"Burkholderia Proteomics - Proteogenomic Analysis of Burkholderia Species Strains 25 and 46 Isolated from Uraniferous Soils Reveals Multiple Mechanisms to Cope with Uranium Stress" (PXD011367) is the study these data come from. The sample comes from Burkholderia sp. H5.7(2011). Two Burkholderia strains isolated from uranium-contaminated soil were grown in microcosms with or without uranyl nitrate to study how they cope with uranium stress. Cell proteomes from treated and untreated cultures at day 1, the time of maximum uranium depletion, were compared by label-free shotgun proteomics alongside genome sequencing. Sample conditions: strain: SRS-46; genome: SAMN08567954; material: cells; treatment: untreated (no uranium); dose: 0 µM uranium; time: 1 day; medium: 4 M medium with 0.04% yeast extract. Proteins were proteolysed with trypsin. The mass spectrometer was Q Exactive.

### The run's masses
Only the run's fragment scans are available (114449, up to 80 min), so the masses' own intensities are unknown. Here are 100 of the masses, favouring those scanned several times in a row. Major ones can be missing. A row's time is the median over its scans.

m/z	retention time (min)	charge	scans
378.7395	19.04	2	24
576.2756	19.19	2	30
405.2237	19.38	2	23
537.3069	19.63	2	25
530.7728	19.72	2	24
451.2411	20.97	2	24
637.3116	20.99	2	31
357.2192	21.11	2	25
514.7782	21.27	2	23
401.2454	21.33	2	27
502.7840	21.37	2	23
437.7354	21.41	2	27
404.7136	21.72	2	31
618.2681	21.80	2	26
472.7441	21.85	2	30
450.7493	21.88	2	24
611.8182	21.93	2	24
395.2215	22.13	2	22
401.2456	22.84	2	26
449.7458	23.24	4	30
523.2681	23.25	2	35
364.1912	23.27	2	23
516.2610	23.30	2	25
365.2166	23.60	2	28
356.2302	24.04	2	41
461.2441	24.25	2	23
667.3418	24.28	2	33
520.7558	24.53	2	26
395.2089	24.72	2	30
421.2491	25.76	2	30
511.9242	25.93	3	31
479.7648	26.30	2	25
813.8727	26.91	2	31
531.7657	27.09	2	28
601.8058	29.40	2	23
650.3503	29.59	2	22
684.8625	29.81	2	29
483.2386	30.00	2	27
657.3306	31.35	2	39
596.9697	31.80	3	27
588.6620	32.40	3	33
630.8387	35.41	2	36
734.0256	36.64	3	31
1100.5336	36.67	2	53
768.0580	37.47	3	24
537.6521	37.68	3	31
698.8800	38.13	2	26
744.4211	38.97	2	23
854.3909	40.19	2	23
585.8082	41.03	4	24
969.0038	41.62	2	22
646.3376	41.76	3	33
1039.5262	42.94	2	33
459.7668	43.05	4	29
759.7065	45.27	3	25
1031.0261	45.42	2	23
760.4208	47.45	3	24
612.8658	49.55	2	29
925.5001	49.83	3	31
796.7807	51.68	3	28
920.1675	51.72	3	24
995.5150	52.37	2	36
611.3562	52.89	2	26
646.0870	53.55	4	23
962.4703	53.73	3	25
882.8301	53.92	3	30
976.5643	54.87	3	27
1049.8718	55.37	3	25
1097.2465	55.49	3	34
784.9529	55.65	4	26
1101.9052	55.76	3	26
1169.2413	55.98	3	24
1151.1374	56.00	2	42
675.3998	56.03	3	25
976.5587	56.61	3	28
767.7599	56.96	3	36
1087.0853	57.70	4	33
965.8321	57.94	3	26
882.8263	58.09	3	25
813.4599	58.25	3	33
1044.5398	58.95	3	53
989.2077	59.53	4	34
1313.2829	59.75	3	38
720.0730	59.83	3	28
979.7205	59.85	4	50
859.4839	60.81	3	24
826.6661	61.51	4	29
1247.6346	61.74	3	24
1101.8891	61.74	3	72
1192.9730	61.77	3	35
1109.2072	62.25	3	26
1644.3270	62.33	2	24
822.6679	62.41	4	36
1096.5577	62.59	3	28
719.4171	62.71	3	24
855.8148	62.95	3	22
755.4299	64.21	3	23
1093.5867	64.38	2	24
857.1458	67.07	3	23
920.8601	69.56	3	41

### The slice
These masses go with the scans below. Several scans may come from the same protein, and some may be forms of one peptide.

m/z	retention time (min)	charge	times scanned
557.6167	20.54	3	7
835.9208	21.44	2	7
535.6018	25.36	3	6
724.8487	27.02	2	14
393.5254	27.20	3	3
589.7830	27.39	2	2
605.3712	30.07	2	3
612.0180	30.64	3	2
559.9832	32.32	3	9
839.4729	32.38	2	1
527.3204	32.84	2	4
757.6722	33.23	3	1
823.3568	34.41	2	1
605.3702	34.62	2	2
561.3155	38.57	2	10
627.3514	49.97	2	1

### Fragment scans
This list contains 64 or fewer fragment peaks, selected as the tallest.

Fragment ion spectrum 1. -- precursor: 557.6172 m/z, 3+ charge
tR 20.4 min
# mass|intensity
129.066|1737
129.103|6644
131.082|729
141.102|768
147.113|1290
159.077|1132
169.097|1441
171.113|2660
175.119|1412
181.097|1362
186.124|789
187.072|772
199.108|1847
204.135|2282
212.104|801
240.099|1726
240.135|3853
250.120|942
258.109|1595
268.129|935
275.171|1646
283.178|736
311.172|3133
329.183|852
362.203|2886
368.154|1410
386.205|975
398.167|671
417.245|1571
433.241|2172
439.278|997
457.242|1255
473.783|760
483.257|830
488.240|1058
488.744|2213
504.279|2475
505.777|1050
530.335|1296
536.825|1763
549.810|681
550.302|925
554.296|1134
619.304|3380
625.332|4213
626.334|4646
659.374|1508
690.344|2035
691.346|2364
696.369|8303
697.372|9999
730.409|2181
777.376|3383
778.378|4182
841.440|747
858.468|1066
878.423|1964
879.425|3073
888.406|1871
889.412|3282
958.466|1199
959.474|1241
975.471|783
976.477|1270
Identified fragments: y1 +K = 147.113, y2 +G = 204.135, y3 +A = 275.171, y4 +S = 362.203, y5 +A = 433.241, y6 +A = 504.279, y7 +D = 619.304, y8 +A = 690.344, y9 +S = 777.376, y10 +T = 878.423, y11 +P = 975.471, y11²⁺ = 488.240, b2 +AG = 129.066, b3 +E = 258.109, b4 +K = 386.205, b5 +P = 483.257, b6 +A = 554.296, b7 +A = 625.332, b8 +A = 696.369, y1-H2O = 129.103, y2-H2O = 186.124, b3-H2O = 240.099, internal PAA = 240.135, internal PAAA = 311.172
Likeliest peptide: AGEKPAAAPTSADAASAGK (99%)
Source protein: Cytochrome C (WJ35_10645, A0A108CIE5, Burkholderia ubonensis)

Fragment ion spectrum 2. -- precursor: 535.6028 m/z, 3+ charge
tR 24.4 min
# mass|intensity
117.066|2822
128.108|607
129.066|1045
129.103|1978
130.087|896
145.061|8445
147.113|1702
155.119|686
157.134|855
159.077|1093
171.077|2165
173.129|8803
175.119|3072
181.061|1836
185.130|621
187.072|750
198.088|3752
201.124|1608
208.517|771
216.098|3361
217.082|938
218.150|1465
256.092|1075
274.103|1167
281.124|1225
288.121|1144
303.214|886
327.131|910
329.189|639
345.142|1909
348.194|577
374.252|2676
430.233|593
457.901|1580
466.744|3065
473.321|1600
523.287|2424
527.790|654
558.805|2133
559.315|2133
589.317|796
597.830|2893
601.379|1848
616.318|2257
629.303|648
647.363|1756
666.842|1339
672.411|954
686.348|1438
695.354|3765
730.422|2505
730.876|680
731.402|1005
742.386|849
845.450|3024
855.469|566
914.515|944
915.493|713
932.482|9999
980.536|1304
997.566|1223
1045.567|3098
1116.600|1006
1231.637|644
Identified fragments: y1 +R = 175.119, y2 +K = 303.214, y3 +A = 374.252, y4 +V = 473.321, y5 +Q = 601.379, y6 +E = 730.422, y7 +D = 845.450, y8 +S = 932.482, y8²⁺ = 466.744, y9 +L = 1045.567, y9²⁺ = 523.287, y10 +A = 1116.600, y10²⁺ = 558.805, y11 +D = 1231.637, y11²⁺ = 616.318, y12²⁺ +T = 666.842, y13²⁺ +G = 695.354, y14²⁺ +A = 730.876, b2 +SG = 145.061, b3 +A = 216.098, y13-H2O²⁺ = 686.348, b3-H2O = 198.088, a2 = 117.066, internal GA = 129.066, internal AL-CO = 157.134, internal GT = 159.077, internal LS-CO = 173.129, internal AL = 185.130, internal DA = 187.072, internal LS = 201.124, internal TD = 217.082, internal GTD-H2O = 256.092, internal GTD = 274.103, internal TDA = 288.121, internal AGTD = 345.142
Likeliest peptide: SGAGTDALSDEQVAKR (99%)
Source protein: Cytochrome C (WJ35_10645, A0A108CIE5, Burkholderia ubonensis)

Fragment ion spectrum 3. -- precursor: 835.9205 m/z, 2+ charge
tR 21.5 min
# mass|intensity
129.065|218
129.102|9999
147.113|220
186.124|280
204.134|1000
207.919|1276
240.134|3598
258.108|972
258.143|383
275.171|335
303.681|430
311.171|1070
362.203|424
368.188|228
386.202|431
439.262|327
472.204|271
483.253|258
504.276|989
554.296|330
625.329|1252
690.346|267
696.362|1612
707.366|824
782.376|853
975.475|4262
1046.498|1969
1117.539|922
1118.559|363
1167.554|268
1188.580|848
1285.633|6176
The same neutral mass as scan 1, at another charge. Recurring here: scan 1's b8, y1, y2, y3, y4, y6, y8 and y11.
Identified fragments: y1 +K = 147.113, y2 +G = 204.134, y3 +A = 275.171, y4 +S = 362.203, y6 +AA = 504.276, y8 +AD = 690.346, y11 +PTS = 975.475, y12 +A = 1046.498, y13 +A = 1117.539, y14 +A = 1188.580, y15 +P = 1285.633, y16²⁺ +K = 707.366, b2 +AG = 129.065, b3 +E = 258.108, b4 +K = 386.202, b5 +P = 483.253, b6 +A = 554.296, b7 +A = 625.329, b8 +A = 696.362, b13 = 1167.554, y1-H2O = 129.102, y2-H2O = 186.124, y3-NH3 = 258.143, b4-H2O = 368.188, internal PAA = 240.134, internal PAAA = 311.171, internal PTSAD = 472.204
Likeliest peptide: AGEKPAAAPTSADAASAGK (99%)
Source protein: Cytochrome C (WJ35_10645, A0A108CIE5, Burkholderia ubonensis)

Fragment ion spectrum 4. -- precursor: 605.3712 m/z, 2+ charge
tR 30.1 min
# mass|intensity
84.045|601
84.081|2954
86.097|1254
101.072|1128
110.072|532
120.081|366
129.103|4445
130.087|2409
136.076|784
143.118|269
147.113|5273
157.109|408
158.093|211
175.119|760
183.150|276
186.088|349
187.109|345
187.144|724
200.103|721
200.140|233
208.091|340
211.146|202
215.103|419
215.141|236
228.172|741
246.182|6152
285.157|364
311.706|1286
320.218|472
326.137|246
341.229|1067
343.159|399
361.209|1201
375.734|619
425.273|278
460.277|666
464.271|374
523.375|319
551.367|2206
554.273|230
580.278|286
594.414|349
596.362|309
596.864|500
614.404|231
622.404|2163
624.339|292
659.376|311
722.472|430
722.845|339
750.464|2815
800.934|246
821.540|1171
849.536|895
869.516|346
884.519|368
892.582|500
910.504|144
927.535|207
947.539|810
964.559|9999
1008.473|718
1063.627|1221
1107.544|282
Identified fragments: y1 +K = 147.113, y2 +V = 246.182, y3 +D = 361.209, y4 +V = 460.277, y6 +AQ = 659.376, y8 +PL = 869.516, b3 +RIA = 341.229, b5 +PL = 551.367, b6 +A = 622.404, b6²⁺ = 311.706, b7 +Q = 750.464, b7²⁺ = 375.734, b8 +V = 849.536, b8²⁺ = 425.273, b9 +D = 964.559, b10 +V = 1063.627, y1-H2O = 129.103, y1-NH3 = 130.087, y2-H2O = 228.172, b9-NH3 = 947.539, a5 = 523.375, a6 = 594.414, a7 = 722.472, a8 = 821.540, precursor-H2O²⁺ = 596.362, internal PL-CO = 183.150, internal VD-CO = 187.109, internal AQ = 200.103, internal PL = 211.146, internal VD = 215.103, internal QVD = 343.159, internal PLAQVD = 624.339, Imm-Q-NH3 = 84.045, Imm-K-NH3 = 84.081, Imm-L/I = 86.097, Imm-Q = 101.072
Likeliest peptide: RIAPLAQVDVK (99%)
Source protein: Cytochrome C (WJ35_10645, A0A108CIE5, Burkholderia ubonensis)

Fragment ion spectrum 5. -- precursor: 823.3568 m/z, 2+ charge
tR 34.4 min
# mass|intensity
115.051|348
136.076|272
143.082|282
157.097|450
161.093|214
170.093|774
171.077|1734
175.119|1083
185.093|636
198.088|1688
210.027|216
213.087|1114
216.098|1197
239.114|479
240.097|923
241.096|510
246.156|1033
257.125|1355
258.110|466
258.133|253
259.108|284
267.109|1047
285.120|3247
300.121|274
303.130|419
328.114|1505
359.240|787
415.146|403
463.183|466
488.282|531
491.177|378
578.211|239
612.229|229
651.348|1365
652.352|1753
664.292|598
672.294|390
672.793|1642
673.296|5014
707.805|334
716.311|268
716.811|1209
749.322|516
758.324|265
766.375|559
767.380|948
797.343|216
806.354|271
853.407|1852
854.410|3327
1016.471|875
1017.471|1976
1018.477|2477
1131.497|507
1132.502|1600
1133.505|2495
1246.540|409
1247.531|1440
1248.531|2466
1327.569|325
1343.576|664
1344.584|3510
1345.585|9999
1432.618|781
Identified fragments: y1 +R = 175.119, y2 +A = 246.156, y3 +I = 359.240, y4 +E = 488.282, y5 +Y = 651.348, y6 +D = 766.375, y7 +S = 853.407, y8 +Y = 1016.471, y9 +D = 1131.497, y11 +PD = 1343.576, y11²⁺ = 672.294, b2 +GG = 115.051, b3 +T = 216.098, b4 +S = 303.130, b3-H2O = 198.088, b4-H2O = 285.120, b7-H2O = 612.229, internal SPD = 300.121, internal PDD = 328.114, internal SPDD = 415.146, internal PDDY = 491.177, internal PDDYS = 578.211, Imm-Y = 136.076
Likeliest peptide: GGTSPDDYSDYEIAR (99%)
Source protein: Cytochrome C (WJ35_10645, A0A108CIE5, Burkholderia ubonensis)

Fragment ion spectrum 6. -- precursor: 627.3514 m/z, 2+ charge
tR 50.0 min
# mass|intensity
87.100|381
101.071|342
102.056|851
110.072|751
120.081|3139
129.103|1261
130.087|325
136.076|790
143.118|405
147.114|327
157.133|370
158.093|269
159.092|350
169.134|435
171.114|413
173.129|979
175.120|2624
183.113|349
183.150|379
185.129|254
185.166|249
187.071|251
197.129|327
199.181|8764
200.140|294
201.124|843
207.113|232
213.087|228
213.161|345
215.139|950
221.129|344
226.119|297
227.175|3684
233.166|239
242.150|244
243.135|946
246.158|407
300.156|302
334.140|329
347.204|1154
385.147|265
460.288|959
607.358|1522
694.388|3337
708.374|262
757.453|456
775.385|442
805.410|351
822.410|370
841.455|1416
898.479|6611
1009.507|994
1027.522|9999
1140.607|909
Identified fragments: y1 +R = 175.120, y2 +A = 246.158, y3 +T = 347.204, y4 +L = 460.288, y5 +F = 607.358, y6 +S = 694.388, y7 +F = 841.455, y8 +G = 898.479, y9 +E = 1027.522, y10 +L = 1140.607, b2 +LL = 227.175, y1-NH3 = 158.093, y9-H2O = 1009.507, a2 = 199.181, internal EG = 187.071, internal LT-H2O = 197.129, internal LT = 215.139, internal LE = 243.135, internal LEG = 300.156, internal EGF = 334.140, Imm-E = 102.056, Imm-F = 120.081
Likeliest peptide: LLEGFSFLTAR (99%)
Source protein: Type VI secretion system (tssF-6, A0AAE8T1Q6, Burkholderia cepacia)

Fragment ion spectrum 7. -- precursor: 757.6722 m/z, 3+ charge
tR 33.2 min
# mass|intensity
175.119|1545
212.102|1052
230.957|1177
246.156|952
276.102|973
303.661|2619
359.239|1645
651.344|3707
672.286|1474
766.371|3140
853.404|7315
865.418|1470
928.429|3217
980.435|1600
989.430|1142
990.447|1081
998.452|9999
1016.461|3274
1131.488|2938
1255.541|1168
Against scan 5, this peptide measures about 625.30 Da heavier. Shared peaks include that scan's y2, y3, y5, y6, y7, y8, y9 and y11²⁺. Shifted by that mass: scan 5's b4 to 928.429 (b10 here).
Identified fragments: y1 +R = 175.119, y2 +A = 246.156, y3 +I = 359.239, y5 +YE = 651.344, y6 +D = 766.371, y7 +S = 853.404, y8 +Y = 1016.461, y9 +D = 1131.488, y11²⁺ +PD = 672.286, y18²⁺ = 998.452, b3 +GAM(ox) = 276.102, b10 = 928.429, b13 +PDD = 1255.541, b3-CH4SO = 212.102
Likeliest peptide: GAM(ox)PPRGGTSPDDYSDYEIAR (99%)
Source protein: Cytochrome C (WJ35_10645, A0A108CIE5, Burkholderia ubonensis)

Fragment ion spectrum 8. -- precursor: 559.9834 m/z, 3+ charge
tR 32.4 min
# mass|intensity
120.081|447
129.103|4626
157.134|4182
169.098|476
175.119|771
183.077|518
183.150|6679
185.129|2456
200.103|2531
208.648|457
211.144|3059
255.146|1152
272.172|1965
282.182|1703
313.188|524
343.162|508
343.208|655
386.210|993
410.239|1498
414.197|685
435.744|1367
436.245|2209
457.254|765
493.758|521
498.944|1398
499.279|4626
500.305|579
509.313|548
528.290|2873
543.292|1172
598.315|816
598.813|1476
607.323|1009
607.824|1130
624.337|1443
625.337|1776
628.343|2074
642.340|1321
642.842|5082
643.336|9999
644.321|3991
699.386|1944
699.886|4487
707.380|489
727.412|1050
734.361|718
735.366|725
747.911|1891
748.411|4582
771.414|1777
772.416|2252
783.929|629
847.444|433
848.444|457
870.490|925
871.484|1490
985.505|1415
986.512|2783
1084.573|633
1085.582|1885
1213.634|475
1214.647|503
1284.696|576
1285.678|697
Identified fragments: y1 +R = 175.119, y2 +P = 272.172, y3 +A = 343.208, y4 +N = 457.254, y5 +A = 528.290, y7 +KD = 771.414, y7²⁺ = 386.210, y8 +V = 870.490, y8²⁺ = 435.744, y9 +D = 985.505, y10 +V = 1084.573, y12²⁺ +AQ = 642.340, b2 +IA = 185.129, b3 +P = 282.182, y2-NH3 = 255.146, y11-NH3²⁺ = 598.315, b10-H2O²⁺ = 509.313, a2 = 157.134, internal LAQ = 313.188, internal QVD = 343.162, internal PLAQ = 410.239, internal AQVD = 414.197, internal PLAQVD = 624.337
Likeliest peptide: IAPLAQVDVKDANAPR (99%)
Source protein: Cytochrome C (WJ35_10645, A0A108CIE5, Burkholderia ubonensis)

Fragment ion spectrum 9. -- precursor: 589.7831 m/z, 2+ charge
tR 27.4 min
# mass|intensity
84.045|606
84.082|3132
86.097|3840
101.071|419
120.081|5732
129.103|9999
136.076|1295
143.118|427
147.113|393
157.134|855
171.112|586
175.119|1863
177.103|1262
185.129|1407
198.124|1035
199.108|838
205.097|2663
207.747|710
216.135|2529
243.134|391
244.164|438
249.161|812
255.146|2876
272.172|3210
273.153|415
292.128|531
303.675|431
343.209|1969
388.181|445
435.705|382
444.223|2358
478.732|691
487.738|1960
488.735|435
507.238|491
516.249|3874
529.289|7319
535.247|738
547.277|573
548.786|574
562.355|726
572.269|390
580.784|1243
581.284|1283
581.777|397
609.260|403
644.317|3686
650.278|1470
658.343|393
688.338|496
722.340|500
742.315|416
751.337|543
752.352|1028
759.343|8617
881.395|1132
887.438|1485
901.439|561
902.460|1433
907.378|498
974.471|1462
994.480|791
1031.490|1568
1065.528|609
Identified fragments: y1 +R = 175.119, y2 +P = 272.172, y3 +A = 343.209, y4 +W = 529.289, y5 +D = 644.317, y6 +D = 759.343, y7 +K = 887.438, y7²⁺ = 444.223, y8 +S = 974.471, y8²⁺ = 487.738, y9 +G = 1031.490, y9²⁺ = 516.249, b2 +FG = 205.097, b3 +S = 292.128, b5 +KD = 535.247, b6 +D = 650.278, y2-NH3 = 255.146, y6-NH3 = 742.315, y7-NH3²⁺ = 435.705, y8-H2O²⁺ = 478.732, a2 = 177.103, precursor-H2O²⁺ = 580.784, internal SK-H2O = 198.124, internal SK = 216.135, internal GSKD = 388.181, Imm-K-NH3 = 84.082, Imm-F = 120.081, precursor-H2O²⁺ 13C = 581.284
Likeliest peptide: FGSKDDWAPR (99%)
Source protein: Cytochrome C (WJ35_10645, A0A108CIE5, Burkholderia ubonensis)

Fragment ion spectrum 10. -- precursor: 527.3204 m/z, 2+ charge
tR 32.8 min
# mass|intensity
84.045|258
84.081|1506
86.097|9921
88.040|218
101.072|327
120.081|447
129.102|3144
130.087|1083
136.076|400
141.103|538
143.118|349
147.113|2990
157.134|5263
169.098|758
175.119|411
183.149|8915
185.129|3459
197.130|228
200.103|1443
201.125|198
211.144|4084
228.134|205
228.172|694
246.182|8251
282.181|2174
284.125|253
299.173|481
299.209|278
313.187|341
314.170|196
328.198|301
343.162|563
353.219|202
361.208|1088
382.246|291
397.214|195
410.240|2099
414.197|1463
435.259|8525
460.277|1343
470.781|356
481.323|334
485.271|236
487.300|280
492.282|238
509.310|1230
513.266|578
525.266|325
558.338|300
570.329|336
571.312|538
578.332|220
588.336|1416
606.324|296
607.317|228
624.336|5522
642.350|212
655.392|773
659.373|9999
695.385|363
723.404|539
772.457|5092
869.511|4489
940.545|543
Relative to scan 4, this peptide measures about 156.10 Da lighter. The peaks in common include that scan's y1, y2, y3, y4, y6 and y8. Shifted by that mass: scan 4's b3 to 185.129 (b2 here).
Identified fragments: y1 +K = 147.113, y2 +V = 246.182, y3 +D = 361.208, y4 +V = 460.277, y5 +Q = 588.336, y6 +A = 659.373, y7 +L = 772.457, y8 +P = 869.511, y8²⁺ = 435.259, y9 +A = 940.545, y9²⁺ = 470.781, b2 +IA = 185.129, b3 +P = 282.181, y1-H2O = 129.102, y1-NH3 = 130.087, y2-H2O = 228.172, y5-H2O = 570.329, y5-NH3 = 571.312, y6-NH3 = 642.350, a2 = 157.134, internal AP-CO = 141.103, internal AP = 169.098, internal PL-CO = 183.149, internal AQ = 200.103, internal PL = 211.144, internal QV = 228.134, internal AQV = 299.173, internal LAQ = 313.187, internal VDV = 314.170, internal QVD = 343.162, internal APLA = 353.219, internal PLAQ = 410.240, internal AQVD = 414.197, internal PLAQV = 509.310, internal PLAQVD = 624.336, Imm-Q-NH3 = 84.045, Imm-K-NH3 = 84.081, Imm-L/I = 86.097, Imm-D = 88.040, Imm-Q = 101.072
Likeliest peptide: IAPLAQVDVK (99%)
Source protein: Cytochrome C (WJ35_10645, A0A108CIE5, Burkholderia ubonensis)

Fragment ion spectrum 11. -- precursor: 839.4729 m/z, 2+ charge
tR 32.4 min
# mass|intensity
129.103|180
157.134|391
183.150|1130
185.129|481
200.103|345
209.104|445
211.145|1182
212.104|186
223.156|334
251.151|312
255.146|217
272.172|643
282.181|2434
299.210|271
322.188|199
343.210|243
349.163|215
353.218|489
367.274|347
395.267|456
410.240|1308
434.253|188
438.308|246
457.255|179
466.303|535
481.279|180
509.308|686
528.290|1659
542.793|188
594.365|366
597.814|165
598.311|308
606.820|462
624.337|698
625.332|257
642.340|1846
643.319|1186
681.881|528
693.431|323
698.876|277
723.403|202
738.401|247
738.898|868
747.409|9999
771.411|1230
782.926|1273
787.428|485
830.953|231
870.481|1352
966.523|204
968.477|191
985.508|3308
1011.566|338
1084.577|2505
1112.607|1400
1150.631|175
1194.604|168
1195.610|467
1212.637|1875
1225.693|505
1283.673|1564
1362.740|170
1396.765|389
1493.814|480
The same neutral mass as scan 8, in a different charge state and at about the same time. Recurring here: scan 8's y3, y4, y5, y7, y8, y9, y10 and y12²⁺.
Identified fragments: y2 +PR = 272.172, y3 +A = 343.210, y4 +N = 457.255, y5 +A = 528.290, y6 +D = 643.319, y7 +K = 771.411, y8 +V = 870.481, y9 +D = 985.508, y10 +V = 1084.577, y10²⁺ = 542.793, y11 +Q = 1212.637, y11²⁺ = 606.820, y12 +A = 1283.673, y12²⁺ = 642.340, y13 +L = 1396.765, y13²⁺ = 698.876, y14 +P = 1493.814, y14²⁺ = 747.409, y15²⁺ +A = 782.926, b2 +IA = 185.129, b3 +P = 282.181, b4 +L = 395.267, b5 +A = 466.303, b6 +Q = 594.365, b7 +V = 693.431, y2-NH3 = 255.146, y9-NH3 = 968.477, y11-NH3 = 1195.610, y11-H2O²⁺ = 597.814, y11-NH3²⁺ = 598.311, y14-H2O²⁺ = 738.401, y14-NH3²⁺ = 738.898, b10-H2O²⁺ = 509.308, a2 = 157.134, a4 = 367.274, a5 = 438.308, precursor-NH3²⁺ = 830.953, internal PL-CO = 183.150, internal AQ = 200.103, internal PL = 211.145, internal APLA = 353.218, internal PLAQ = 410.240, internal PLAQVD = 624.337
Likeliest peptide: IAPLAQVDVKDANAPR (99%)
Source protein: Cytochrome C (WJ35_10645, A0A108CIE5, Burkholderia ubonensis)

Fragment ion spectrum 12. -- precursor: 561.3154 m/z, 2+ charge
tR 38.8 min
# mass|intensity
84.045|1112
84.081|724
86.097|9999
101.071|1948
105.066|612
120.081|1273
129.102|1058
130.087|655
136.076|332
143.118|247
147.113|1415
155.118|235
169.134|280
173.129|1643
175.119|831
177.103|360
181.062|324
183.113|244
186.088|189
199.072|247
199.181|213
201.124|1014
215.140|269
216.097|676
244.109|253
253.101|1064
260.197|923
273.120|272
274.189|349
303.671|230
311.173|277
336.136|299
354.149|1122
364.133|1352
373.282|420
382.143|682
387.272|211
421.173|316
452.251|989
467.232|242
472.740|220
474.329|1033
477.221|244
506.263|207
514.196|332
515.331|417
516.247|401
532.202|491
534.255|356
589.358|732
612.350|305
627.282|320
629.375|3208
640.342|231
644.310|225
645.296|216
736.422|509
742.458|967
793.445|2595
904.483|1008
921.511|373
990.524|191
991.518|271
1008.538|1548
Identified fragments: y1 +K = 147.113, y2 +L = 260.197, y3 +L = 373.282, y4 +T = 474.329, y5 +D = 589.358, y6 +F = 736.422, y7 +G = 793.445, y8 +Q = 921.511, y9 +S = 1008.538, b2 +IS = 201.124, y1-H2O = 129.102, y1-NH3 = 130.087, y8-NH3 = 904.483, y8-H2O²⁺ = 452.251, y9-H2O = 990.524, y9-NH3 = 991.518, b2-H2O = 183.113, b3-H2O = 311.173, b5-NH3 = 516.247, a2 = 173.129, internal QG = 186.088, internal TL = 215.140, internal SQ = 216.097, internal SQG = 273.120, internal GFDT = 421.173, Imm-Q-NH3 = 84.045, Imm-K-NH3 = 84.081, Imm-L/I = 86.097, Imm-Q = 101.071, Imm-F = 120.081
Likeliest peptide: ISQGFDTLLK (99%)
Source protein: Cytochrome C (WJ35_10645, A0A108CIE5, Burkholderia ubonensis)

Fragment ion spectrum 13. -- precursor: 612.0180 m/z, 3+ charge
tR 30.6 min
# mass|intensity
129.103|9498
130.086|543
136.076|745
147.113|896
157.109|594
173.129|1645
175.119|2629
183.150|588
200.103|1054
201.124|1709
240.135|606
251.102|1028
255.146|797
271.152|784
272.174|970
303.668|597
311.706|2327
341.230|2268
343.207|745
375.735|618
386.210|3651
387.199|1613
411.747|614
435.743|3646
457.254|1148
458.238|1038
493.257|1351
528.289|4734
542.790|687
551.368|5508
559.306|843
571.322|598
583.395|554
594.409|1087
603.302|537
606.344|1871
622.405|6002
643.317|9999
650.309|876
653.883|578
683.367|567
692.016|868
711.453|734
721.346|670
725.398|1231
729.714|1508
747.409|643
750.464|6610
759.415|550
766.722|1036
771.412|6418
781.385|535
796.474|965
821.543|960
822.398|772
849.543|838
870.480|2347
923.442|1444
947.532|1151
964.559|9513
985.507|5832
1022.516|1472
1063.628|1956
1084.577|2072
Relative to scan 11, the neutral mass is about 156.10 Da heavier. The peaks in common include scan 11's y5, y6, y7, y8, y9, y10, y10²⁺ and y14²⁺. Moved by the same mass: scan 11's b2 to 341.230 (b3 here), b4 to 551.368 (b5 here), b5 to 622.405 (b6 here), b6 to 750.464 (b7 here).
Identified fragments: y1 +R = 175.119, y2 +P = 272.174, y3 +A = 343.207, y4 +N = 457.254, y5 +A = 528.289, y6 +D = 643.317, y7 +K = 771.412, y7²⁺ = 386.210, y8 +V = 870.480, y8²⁺ = 435.743, y9 +D = 985.507, y9²⁺ = 493.257, y10 +V = 1084.577, y10²⁺ = 542.790, y14²⁺ = 747.409, b3 +RIA = 341.230, b5 +PL = 551.368, b6 +A = 622.405, b6²⁺ = 311.706, b7 +Q = 750.464, b7²⁺ = 375.735, b9 +VD = 964.559, b10 +V = 1063.628, b12²⁺ +KD = 653.883, y1-H2O = 157.109, y2-NH3 = 255.146, b9-NH3 = 947.532, a6 = 594.409, precursor-NH3³⁺ = 606.344, internal AQ = 200.103
Likeliest peptide: RIAPLAQVDVKDANAPR (99%)
Source protein: Cytochrome C (WJ35_10645, A0A108CIE5, Burkholderia ubonensis)

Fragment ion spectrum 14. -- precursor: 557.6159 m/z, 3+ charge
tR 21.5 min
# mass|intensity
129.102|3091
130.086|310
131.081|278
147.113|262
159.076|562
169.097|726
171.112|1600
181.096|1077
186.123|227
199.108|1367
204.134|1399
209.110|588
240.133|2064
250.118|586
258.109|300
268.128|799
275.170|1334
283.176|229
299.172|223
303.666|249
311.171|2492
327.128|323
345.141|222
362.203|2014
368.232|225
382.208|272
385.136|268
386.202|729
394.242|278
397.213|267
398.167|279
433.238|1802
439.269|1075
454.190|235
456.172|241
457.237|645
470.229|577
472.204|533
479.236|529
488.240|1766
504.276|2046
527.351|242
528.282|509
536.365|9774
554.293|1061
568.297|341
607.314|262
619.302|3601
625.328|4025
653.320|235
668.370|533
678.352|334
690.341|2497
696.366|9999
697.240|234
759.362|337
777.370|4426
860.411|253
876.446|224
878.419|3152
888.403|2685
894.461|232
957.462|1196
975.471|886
The same neutral mass as scan 3, at another charge and at about the same time. The peaks in common include that scan's b8, y1, y2, y3, y4, y6, y8 and y11.
Identified fragments: y1 +K = 147.113, y2 +G = 204.134, y3 +A = 275.170, y4 +S = 362.203, y5 +A = 433.238, y6 +A = 504.276, y7 +D = 619.302, y8 +A = 690.341, y9 +S = 777.370, y10 +T = 878.419, y11 +P = 975.471, y11²⁺ = 488.240, b3 +AGE = 258.109, b4 +K = 386.202, b6 +PA = 554.293, b7 +A = 625.328, b8 +A = 696.366, b9²⁺ +P = 397.213, b10 +T = 894.461, y1-H2O = 129.102, y1-NH3 = 130.086, y2-H2O = 186.123, y9-H2O = 759.362, y10-H2O = 860.411, y11-H2O = 957.462, y11-H2O²⁺ = 479.236, b7-H2O = 607.314, b8-H2O = 678.352, a8 = 668.370, internal SA-CO = 131.081, internal SA = 159.076, internal PA = 169.097, internal PT-CO = 171.112, internal PT-H2O = 181.096, internal PT = 199.108, internal PAA = 240.133, internal PAAA = 311.171, internal SADA = 345.141, internal PTSAD = 472.204
Likeliest peptide: AGEKPAAAPTSADAASAGK (99%)
Source protein: Cytochrome C (WJ35_10645, A0A108CIE5, Burkholderia ubonensis)

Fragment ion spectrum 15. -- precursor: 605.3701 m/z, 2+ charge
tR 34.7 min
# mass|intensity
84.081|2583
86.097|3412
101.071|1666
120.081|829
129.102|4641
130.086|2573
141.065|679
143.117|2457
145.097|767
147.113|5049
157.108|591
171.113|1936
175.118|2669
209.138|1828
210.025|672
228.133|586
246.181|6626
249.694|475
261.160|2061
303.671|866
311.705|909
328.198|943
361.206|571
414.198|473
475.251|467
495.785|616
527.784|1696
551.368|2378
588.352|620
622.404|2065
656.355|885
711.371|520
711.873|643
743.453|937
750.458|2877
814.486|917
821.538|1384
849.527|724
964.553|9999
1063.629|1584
The same precursor as scan 4, but 5 min later. Shared peaks include that scan's b6²⁺, b7, b8, b9, b10, y1, y2 and y3.
Identified fragments: y1 +K = 147.113, y2 +V = 246.181, y3 +D = 361.206, b5 = 551.368, b6 +A = 622.404, b6²⁺ = 311.705, b7 +Q = 750.458, b8 +V = 849.527, b9 +D = 964.553, b10 +V = 1063.629, y1-H2O = 129.102, y1-NH3 = 130.086, a8 = 821.538, internal QV = 228.133, internal AQVD = 414.198, Imm-K-NH3 = 84.081, Imm-L/I = 86.097, Imm-Q = 101.071
Likeliest peptide: RIAPLAQVDVK (99%)
Source protein: Cytochrome C (WJ35_10645, A0A108CIE5, Burkholderia ubonensis)

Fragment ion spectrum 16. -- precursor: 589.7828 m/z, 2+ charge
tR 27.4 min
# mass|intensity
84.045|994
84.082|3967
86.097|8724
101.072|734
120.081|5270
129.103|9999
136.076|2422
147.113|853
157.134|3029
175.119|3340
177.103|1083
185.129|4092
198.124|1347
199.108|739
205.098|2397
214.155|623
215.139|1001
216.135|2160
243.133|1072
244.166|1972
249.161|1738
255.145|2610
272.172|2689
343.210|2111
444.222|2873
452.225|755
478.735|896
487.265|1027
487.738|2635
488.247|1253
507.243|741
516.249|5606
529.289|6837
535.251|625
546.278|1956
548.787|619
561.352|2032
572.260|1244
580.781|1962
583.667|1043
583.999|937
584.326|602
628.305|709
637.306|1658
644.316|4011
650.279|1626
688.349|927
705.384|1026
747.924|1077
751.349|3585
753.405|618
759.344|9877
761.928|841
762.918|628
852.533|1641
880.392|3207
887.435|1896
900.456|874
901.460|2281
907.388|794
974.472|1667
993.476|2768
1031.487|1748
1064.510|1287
Same precursor as scan 9 and at about the same time. Recurring here: that scan's y5, y6, y7, y7²⁺, y8, y8²⁺, y9 and y9²⁺.
Identified fragments: y1 +R = 175.119, y2 +P = 272.172, y3 +A = 343.210, y4 +W = 529.289, y5 +D = 644.316, y6 +D = 759.344, y7 +K = 887.435, y7²⁺ = 444.222, y8 +S = 974.472, y8²⁺ = 487.738, y9 +G = 1031.487, y9²⁺ = 516.249, b2 +FG = 205.098, b5 +SKD = 535.251, b6 +D = 650.279, b8 +WA = 907.388, y2-NH3 = 255.145, y8-H2O²⁺ = 478.735, y9-H2O²⁺ = 507.243, a2 = 177.103, precursor-H2O²⁺ = 580.781, internal SK-H2O = 198.124, internal SK = 216.135, Imm-K-NH3 = 84.082, Imm-F = 120.081
Likeliest peptide: FGSKDDWAPR (99%)
Source protein: Cytochrome C (WJ35_10645, A0A108CIE5, Burkholderia ubonensis)
Likely also present: IALENGQNYR [z=2] - b2 = 185.129, y3 = 452.225, y5 = 637.306, y6 = 751.349, y7 = 880.392, y8 = 993.476, y9 = 1064.510

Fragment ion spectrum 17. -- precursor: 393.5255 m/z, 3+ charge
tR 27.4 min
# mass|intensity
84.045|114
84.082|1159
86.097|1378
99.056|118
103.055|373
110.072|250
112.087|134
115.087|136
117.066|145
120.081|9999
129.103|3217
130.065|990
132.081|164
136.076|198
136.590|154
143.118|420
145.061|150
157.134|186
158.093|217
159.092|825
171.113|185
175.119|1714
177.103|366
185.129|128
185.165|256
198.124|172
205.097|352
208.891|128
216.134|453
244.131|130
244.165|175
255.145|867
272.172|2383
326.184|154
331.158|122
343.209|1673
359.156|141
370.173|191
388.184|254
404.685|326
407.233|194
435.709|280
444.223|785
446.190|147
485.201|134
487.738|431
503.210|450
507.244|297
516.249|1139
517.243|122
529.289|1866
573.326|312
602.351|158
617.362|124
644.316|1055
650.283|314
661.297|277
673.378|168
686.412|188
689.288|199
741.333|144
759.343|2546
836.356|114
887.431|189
Same neutral mass as scan 9, in a different charge state and at about the same time. The peaks in common include scan 9's y3, y4, y5, y6, y7, y7²⁺, y8²⁺ and y9²⁺.
Identified fragments: y1 +R = 175.119, y2 +P = 272.172, y2²⁺ = 136.590, y3 +A = 343.209, y4 +W = 529.289, y5 +D = 644.316, y6 +D = 759.343, y7 +K = 887.431, y7²⁺ = 444.223, y8²⁺ +S = 487.738, y9²⁺ +G = 516.249, b2 +FG = 205.097, b6 = 650.283, b7 +W = 836.356, y1-NH3 = 158.093, y2-NH3 = 255.145, y3-NH3 = 326.184, y6-H2O = 741.333, y7-NH3²⁺ = 435.709, y9-H2O²⁺ = 507.244, b5-H2O = 517.243, a2 = 177.103, internal GS-CO = 117.066, internal GS = 145.061, internal SK-H2O = 198.124, internal SK = 216.134, internal KD = 244.131, internal KDD = 359.156, internal GSKD = 388.184, internal SKDD = 446.190, Imm-K-NH3 = 84.082, Imm-R-NH3 = 112.087, Imm-F = 120.081, Imm-W = 159.092
Likeliest peptide: FGSKDDWAPR (99%)
Source protein: Cytochrome C (WJ35_10645, A0A108CIE5, Burkholderia ubonensis)

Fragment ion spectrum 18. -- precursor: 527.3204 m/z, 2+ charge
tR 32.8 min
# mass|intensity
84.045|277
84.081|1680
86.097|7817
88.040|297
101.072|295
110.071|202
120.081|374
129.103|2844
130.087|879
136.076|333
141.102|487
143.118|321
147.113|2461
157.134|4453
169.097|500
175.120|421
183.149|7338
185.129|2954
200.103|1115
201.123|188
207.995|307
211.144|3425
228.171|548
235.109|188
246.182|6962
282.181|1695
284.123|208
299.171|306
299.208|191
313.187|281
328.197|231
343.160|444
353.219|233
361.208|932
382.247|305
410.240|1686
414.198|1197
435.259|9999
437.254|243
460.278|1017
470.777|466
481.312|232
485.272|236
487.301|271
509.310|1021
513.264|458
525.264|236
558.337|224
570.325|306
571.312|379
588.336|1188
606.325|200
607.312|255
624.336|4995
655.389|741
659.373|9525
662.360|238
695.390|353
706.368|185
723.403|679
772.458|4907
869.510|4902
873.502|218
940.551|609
The same precursor as scan 10 and at about the same time. Shared peaks include scan 10's y4, y5, y6, y7, y8, y8²⁺, y9 and y9²⁺.
Identified fragments: y1 +K = 147.113, y2 +V = 246.182, y3 +D = 361.208, y4 +V = 460.278, y5 +Q = 588.336, y6 +A = 659.373, y7 +L = 772.458, y8 +P = 869.510, y8²⁺ = 435.259, y9 +A = 940.551, y9²⁺ = 470.777, b2 +IA = 185.129, b3 +P = 282.181, y1-H2O = 129.103, y1-NH3 = 130.087, y2-H2O = 228.171, y5-H2O = 570.325, y5-NH3 = 571.312, a2 = 157.134, internal AP-CO = 141.102, internal AP = 169.097, internal PL-CO = 183.149, internal AQ = 200.103, internal PL = 211.144, internal AQV = 299.171, internal LAQ = 313.187, internal QVD = 343.160, internal APLA = 353.219, internal PLAQ = 410.240, internal AQVD = 414.198, internal PLAQV = 509.310, internal PLAQVD = 624.336, Imm-Q-NH3 = 84.045, Imm-K-NH3 = 84.081, Imm-L/I = 86.097, Imm-D = 88.040, Imm-Q = 101.072
Likeliest peptide: IAPLAQVDVK (99%)
Source protein: Cytochrome C (WJ35_10645, A0A108CIE5, Burkholderia ubonensis)

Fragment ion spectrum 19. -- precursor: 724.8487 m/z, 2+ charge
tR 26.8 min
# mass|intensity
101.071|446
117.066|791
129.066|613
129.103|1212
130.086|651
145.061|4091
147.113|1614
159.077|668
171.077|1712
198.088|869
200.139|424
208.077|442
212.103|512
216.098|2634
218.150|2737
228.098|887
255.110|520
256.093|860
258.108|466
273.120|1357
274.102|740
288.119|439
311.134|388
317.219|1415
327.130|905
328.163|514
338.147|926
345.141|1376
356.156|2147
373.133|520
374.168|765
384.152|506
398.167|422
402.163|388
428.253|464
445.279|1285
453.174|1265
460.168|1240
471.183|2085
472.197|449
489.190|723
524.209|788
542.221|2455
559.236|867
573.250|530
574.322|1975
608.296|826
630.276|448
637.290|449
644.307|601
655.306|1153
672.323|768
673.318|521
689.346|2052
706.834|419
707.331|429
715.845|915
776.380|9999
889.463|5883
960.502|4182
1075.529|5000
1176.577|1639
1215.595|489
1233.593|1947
Compared with scan 2, the neutral mass is about 156.10 Da lighter. Recurring here: scan 2's b2 and b3. Moved by the same mass: scan 2's y2 to 147.113 (y1 here), y3 to 218.150 (y2 here), y4 to 317.219 (y3 here), y5 to 445.279 (y4 here), y6 to 574.322 (y5 here).
Identified fragments: y1 +K = 147.113, y2 +A = 218.150, y3 +V = 317.219, y4 +Q = 445.279, y5 +E = 574.322, y6 +D = 689.346, y7 +S = 776.380, y8 +L = 889.463, y9 +A = 960.502, y10 +D = 1075.529, y11 +T = 1176.577, y12 +G = 1233.593, b2 +SG = 145.061, b3 +A = 216.098, b4 +G = 273.120, b5 +T = 374.168, b6 +D = 489.190, b8 +AL = 673.318, y1-H2O = 129.103, y1-NH3 = 130.086, y2-H2O = 200.139, y4-NH3 = 428.253, y6-NH3 = 672.323, y12-H2O = 1215.595, y12-H2O²⁺ = 608.296, y13-NH3²⁺ = 644.307, b3-H2O = 198.088, b4-H2O = 255.110, b5-H2O = 356.156, b6-H2O = 471.183, b7-H2O = 542.221, b8-H2O = 655.306, a2 = 117.066, precursor-H2O²⁺ = 715.845, internal GA = 129.066, internal GT = 159.077, internal GTD-H2O = 256.093, internal EQ = 258.108, internal GTD = 274.102, internal TDA = 288.119, internal AGTD = 345.141, internal DEQ = 373.133, internal SDEQ = 460.168, Imm-Q = 101.071
Likeliest peptide: SGAGTDALSDEQVAK (99%)
Source protein: Cytochrome C (WJ35_10645, A0A108CIE5, Burkholderia ubonensis)

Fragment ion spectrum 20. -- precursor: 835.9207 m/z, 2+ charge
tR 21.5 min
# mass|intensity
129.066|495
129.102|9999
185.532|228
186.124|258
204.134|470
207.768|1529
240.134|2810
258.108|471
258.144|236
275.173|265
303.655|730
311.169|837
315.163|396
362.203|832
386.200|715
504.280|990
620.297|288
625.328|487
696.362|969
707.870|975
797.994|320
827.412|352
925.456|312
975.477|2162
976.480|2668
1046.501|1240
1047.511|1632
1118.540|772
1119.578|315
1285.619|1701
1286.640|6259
The same precursor as scan 3 and at about the same time. The peaks in common include that scan's b8, y2, y3, y4, y6, y11, y12 and y15.
Identified fragments: y2 +GK = 204.134, y3 +A = 275.173, y4 +S = 362.203, y6 +AA = 504.280, y11 = 975.477, y12 +A = 1046.501, y15 +PAA = 1285.619, b2 +AG = 129.066, b3 +E = 258.108, b4 +K = 386.200, b7 +PAA = 625.328, b8 +A = 696.362, y1-H2O = 129.102, y2-H2O = 186.124, y3-NH3 = 258.144, precursor-NH3²⁺ = 827.412, internal PAA = 240.134, internal PAAA = 311.169, internal GEK = 315.163, y11 13C = 976.480
Likeliest peptide: AGEKPAAAPTSADAASAGK (99%)
Source protein: Cytochrome C (WJ35_10645, A0A108CIE5, Burkholderia ubonensis)

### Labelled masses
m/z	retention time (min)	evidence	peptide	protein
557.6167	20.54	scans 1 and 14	AGEKPAAAPTSADAASAGK	Cytochrome C (A0A108CIE5)
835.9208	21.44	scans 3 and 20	AGEKPAAAPTSADAASAGK	Cytochrome C (A0A108CIE5)
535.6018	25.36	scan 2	SGAGTDALSDEQVAKR	Cytochrome C (A0A108CIE5)
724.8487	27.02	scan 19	SGAGTDALSDEQVAK	Cytochrome C (A0A108CIE5)
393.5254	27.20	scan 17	FGSKDDWAPR	Cytochrome C (A0A108CIE5)
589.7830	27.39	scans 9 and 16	FGSKDDWAPR	Cytochrome C (A0A108CIE5)
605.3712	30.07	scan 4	RIAPLAQVDVK	Cytochrome C (A0A108CIE5)
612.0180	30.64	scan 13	RIAPLAQVDVKDANAPR	Cytochrome C (A0A108CIE5)
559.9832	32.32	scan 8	IAPLAQVDVKDANAPR	Cytochrome C (A0A108CIE5)
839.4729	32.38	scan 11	IAPLAQVDVKDANAPR	Cytochrome C (A0A108CIE5)
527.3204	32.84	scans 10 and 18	IAPLAQVDVK	Cytochrome C (A0A108CIE5)
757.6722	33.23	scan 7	GAM(ox)PPRGGTSPDDYSDYEIAR	Cytochrome C (A0A108CIE5)
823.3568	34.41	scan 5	GGTSPDDYSDYEIAR	Cytochrome C (A0A108CIE5)
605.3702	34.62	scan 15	RIAPLAQVDVK	Cytochrome C (A0A108CIE5)
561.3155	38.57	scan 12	ISQGFDTLLK	Cytochrome C (A0A108CIE5)
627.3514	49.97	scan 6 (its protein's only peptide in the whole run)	LLEGFSFLTAR	tssF-6 (rests on one peptide)

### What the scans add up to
- Scans 1, 2, 3, 4, 5, 7, 8, 9, 10, 11, 12, 13, 14, 15, 16, 17, 18, 19 and 20: 11 peptides of Cytochrome C (WJ35_10645, A0A108CIE5, Burkholderia ubonensis). These scans cover residues 44-75, 102-121, 128-148 and 204-222 of its 296 residues.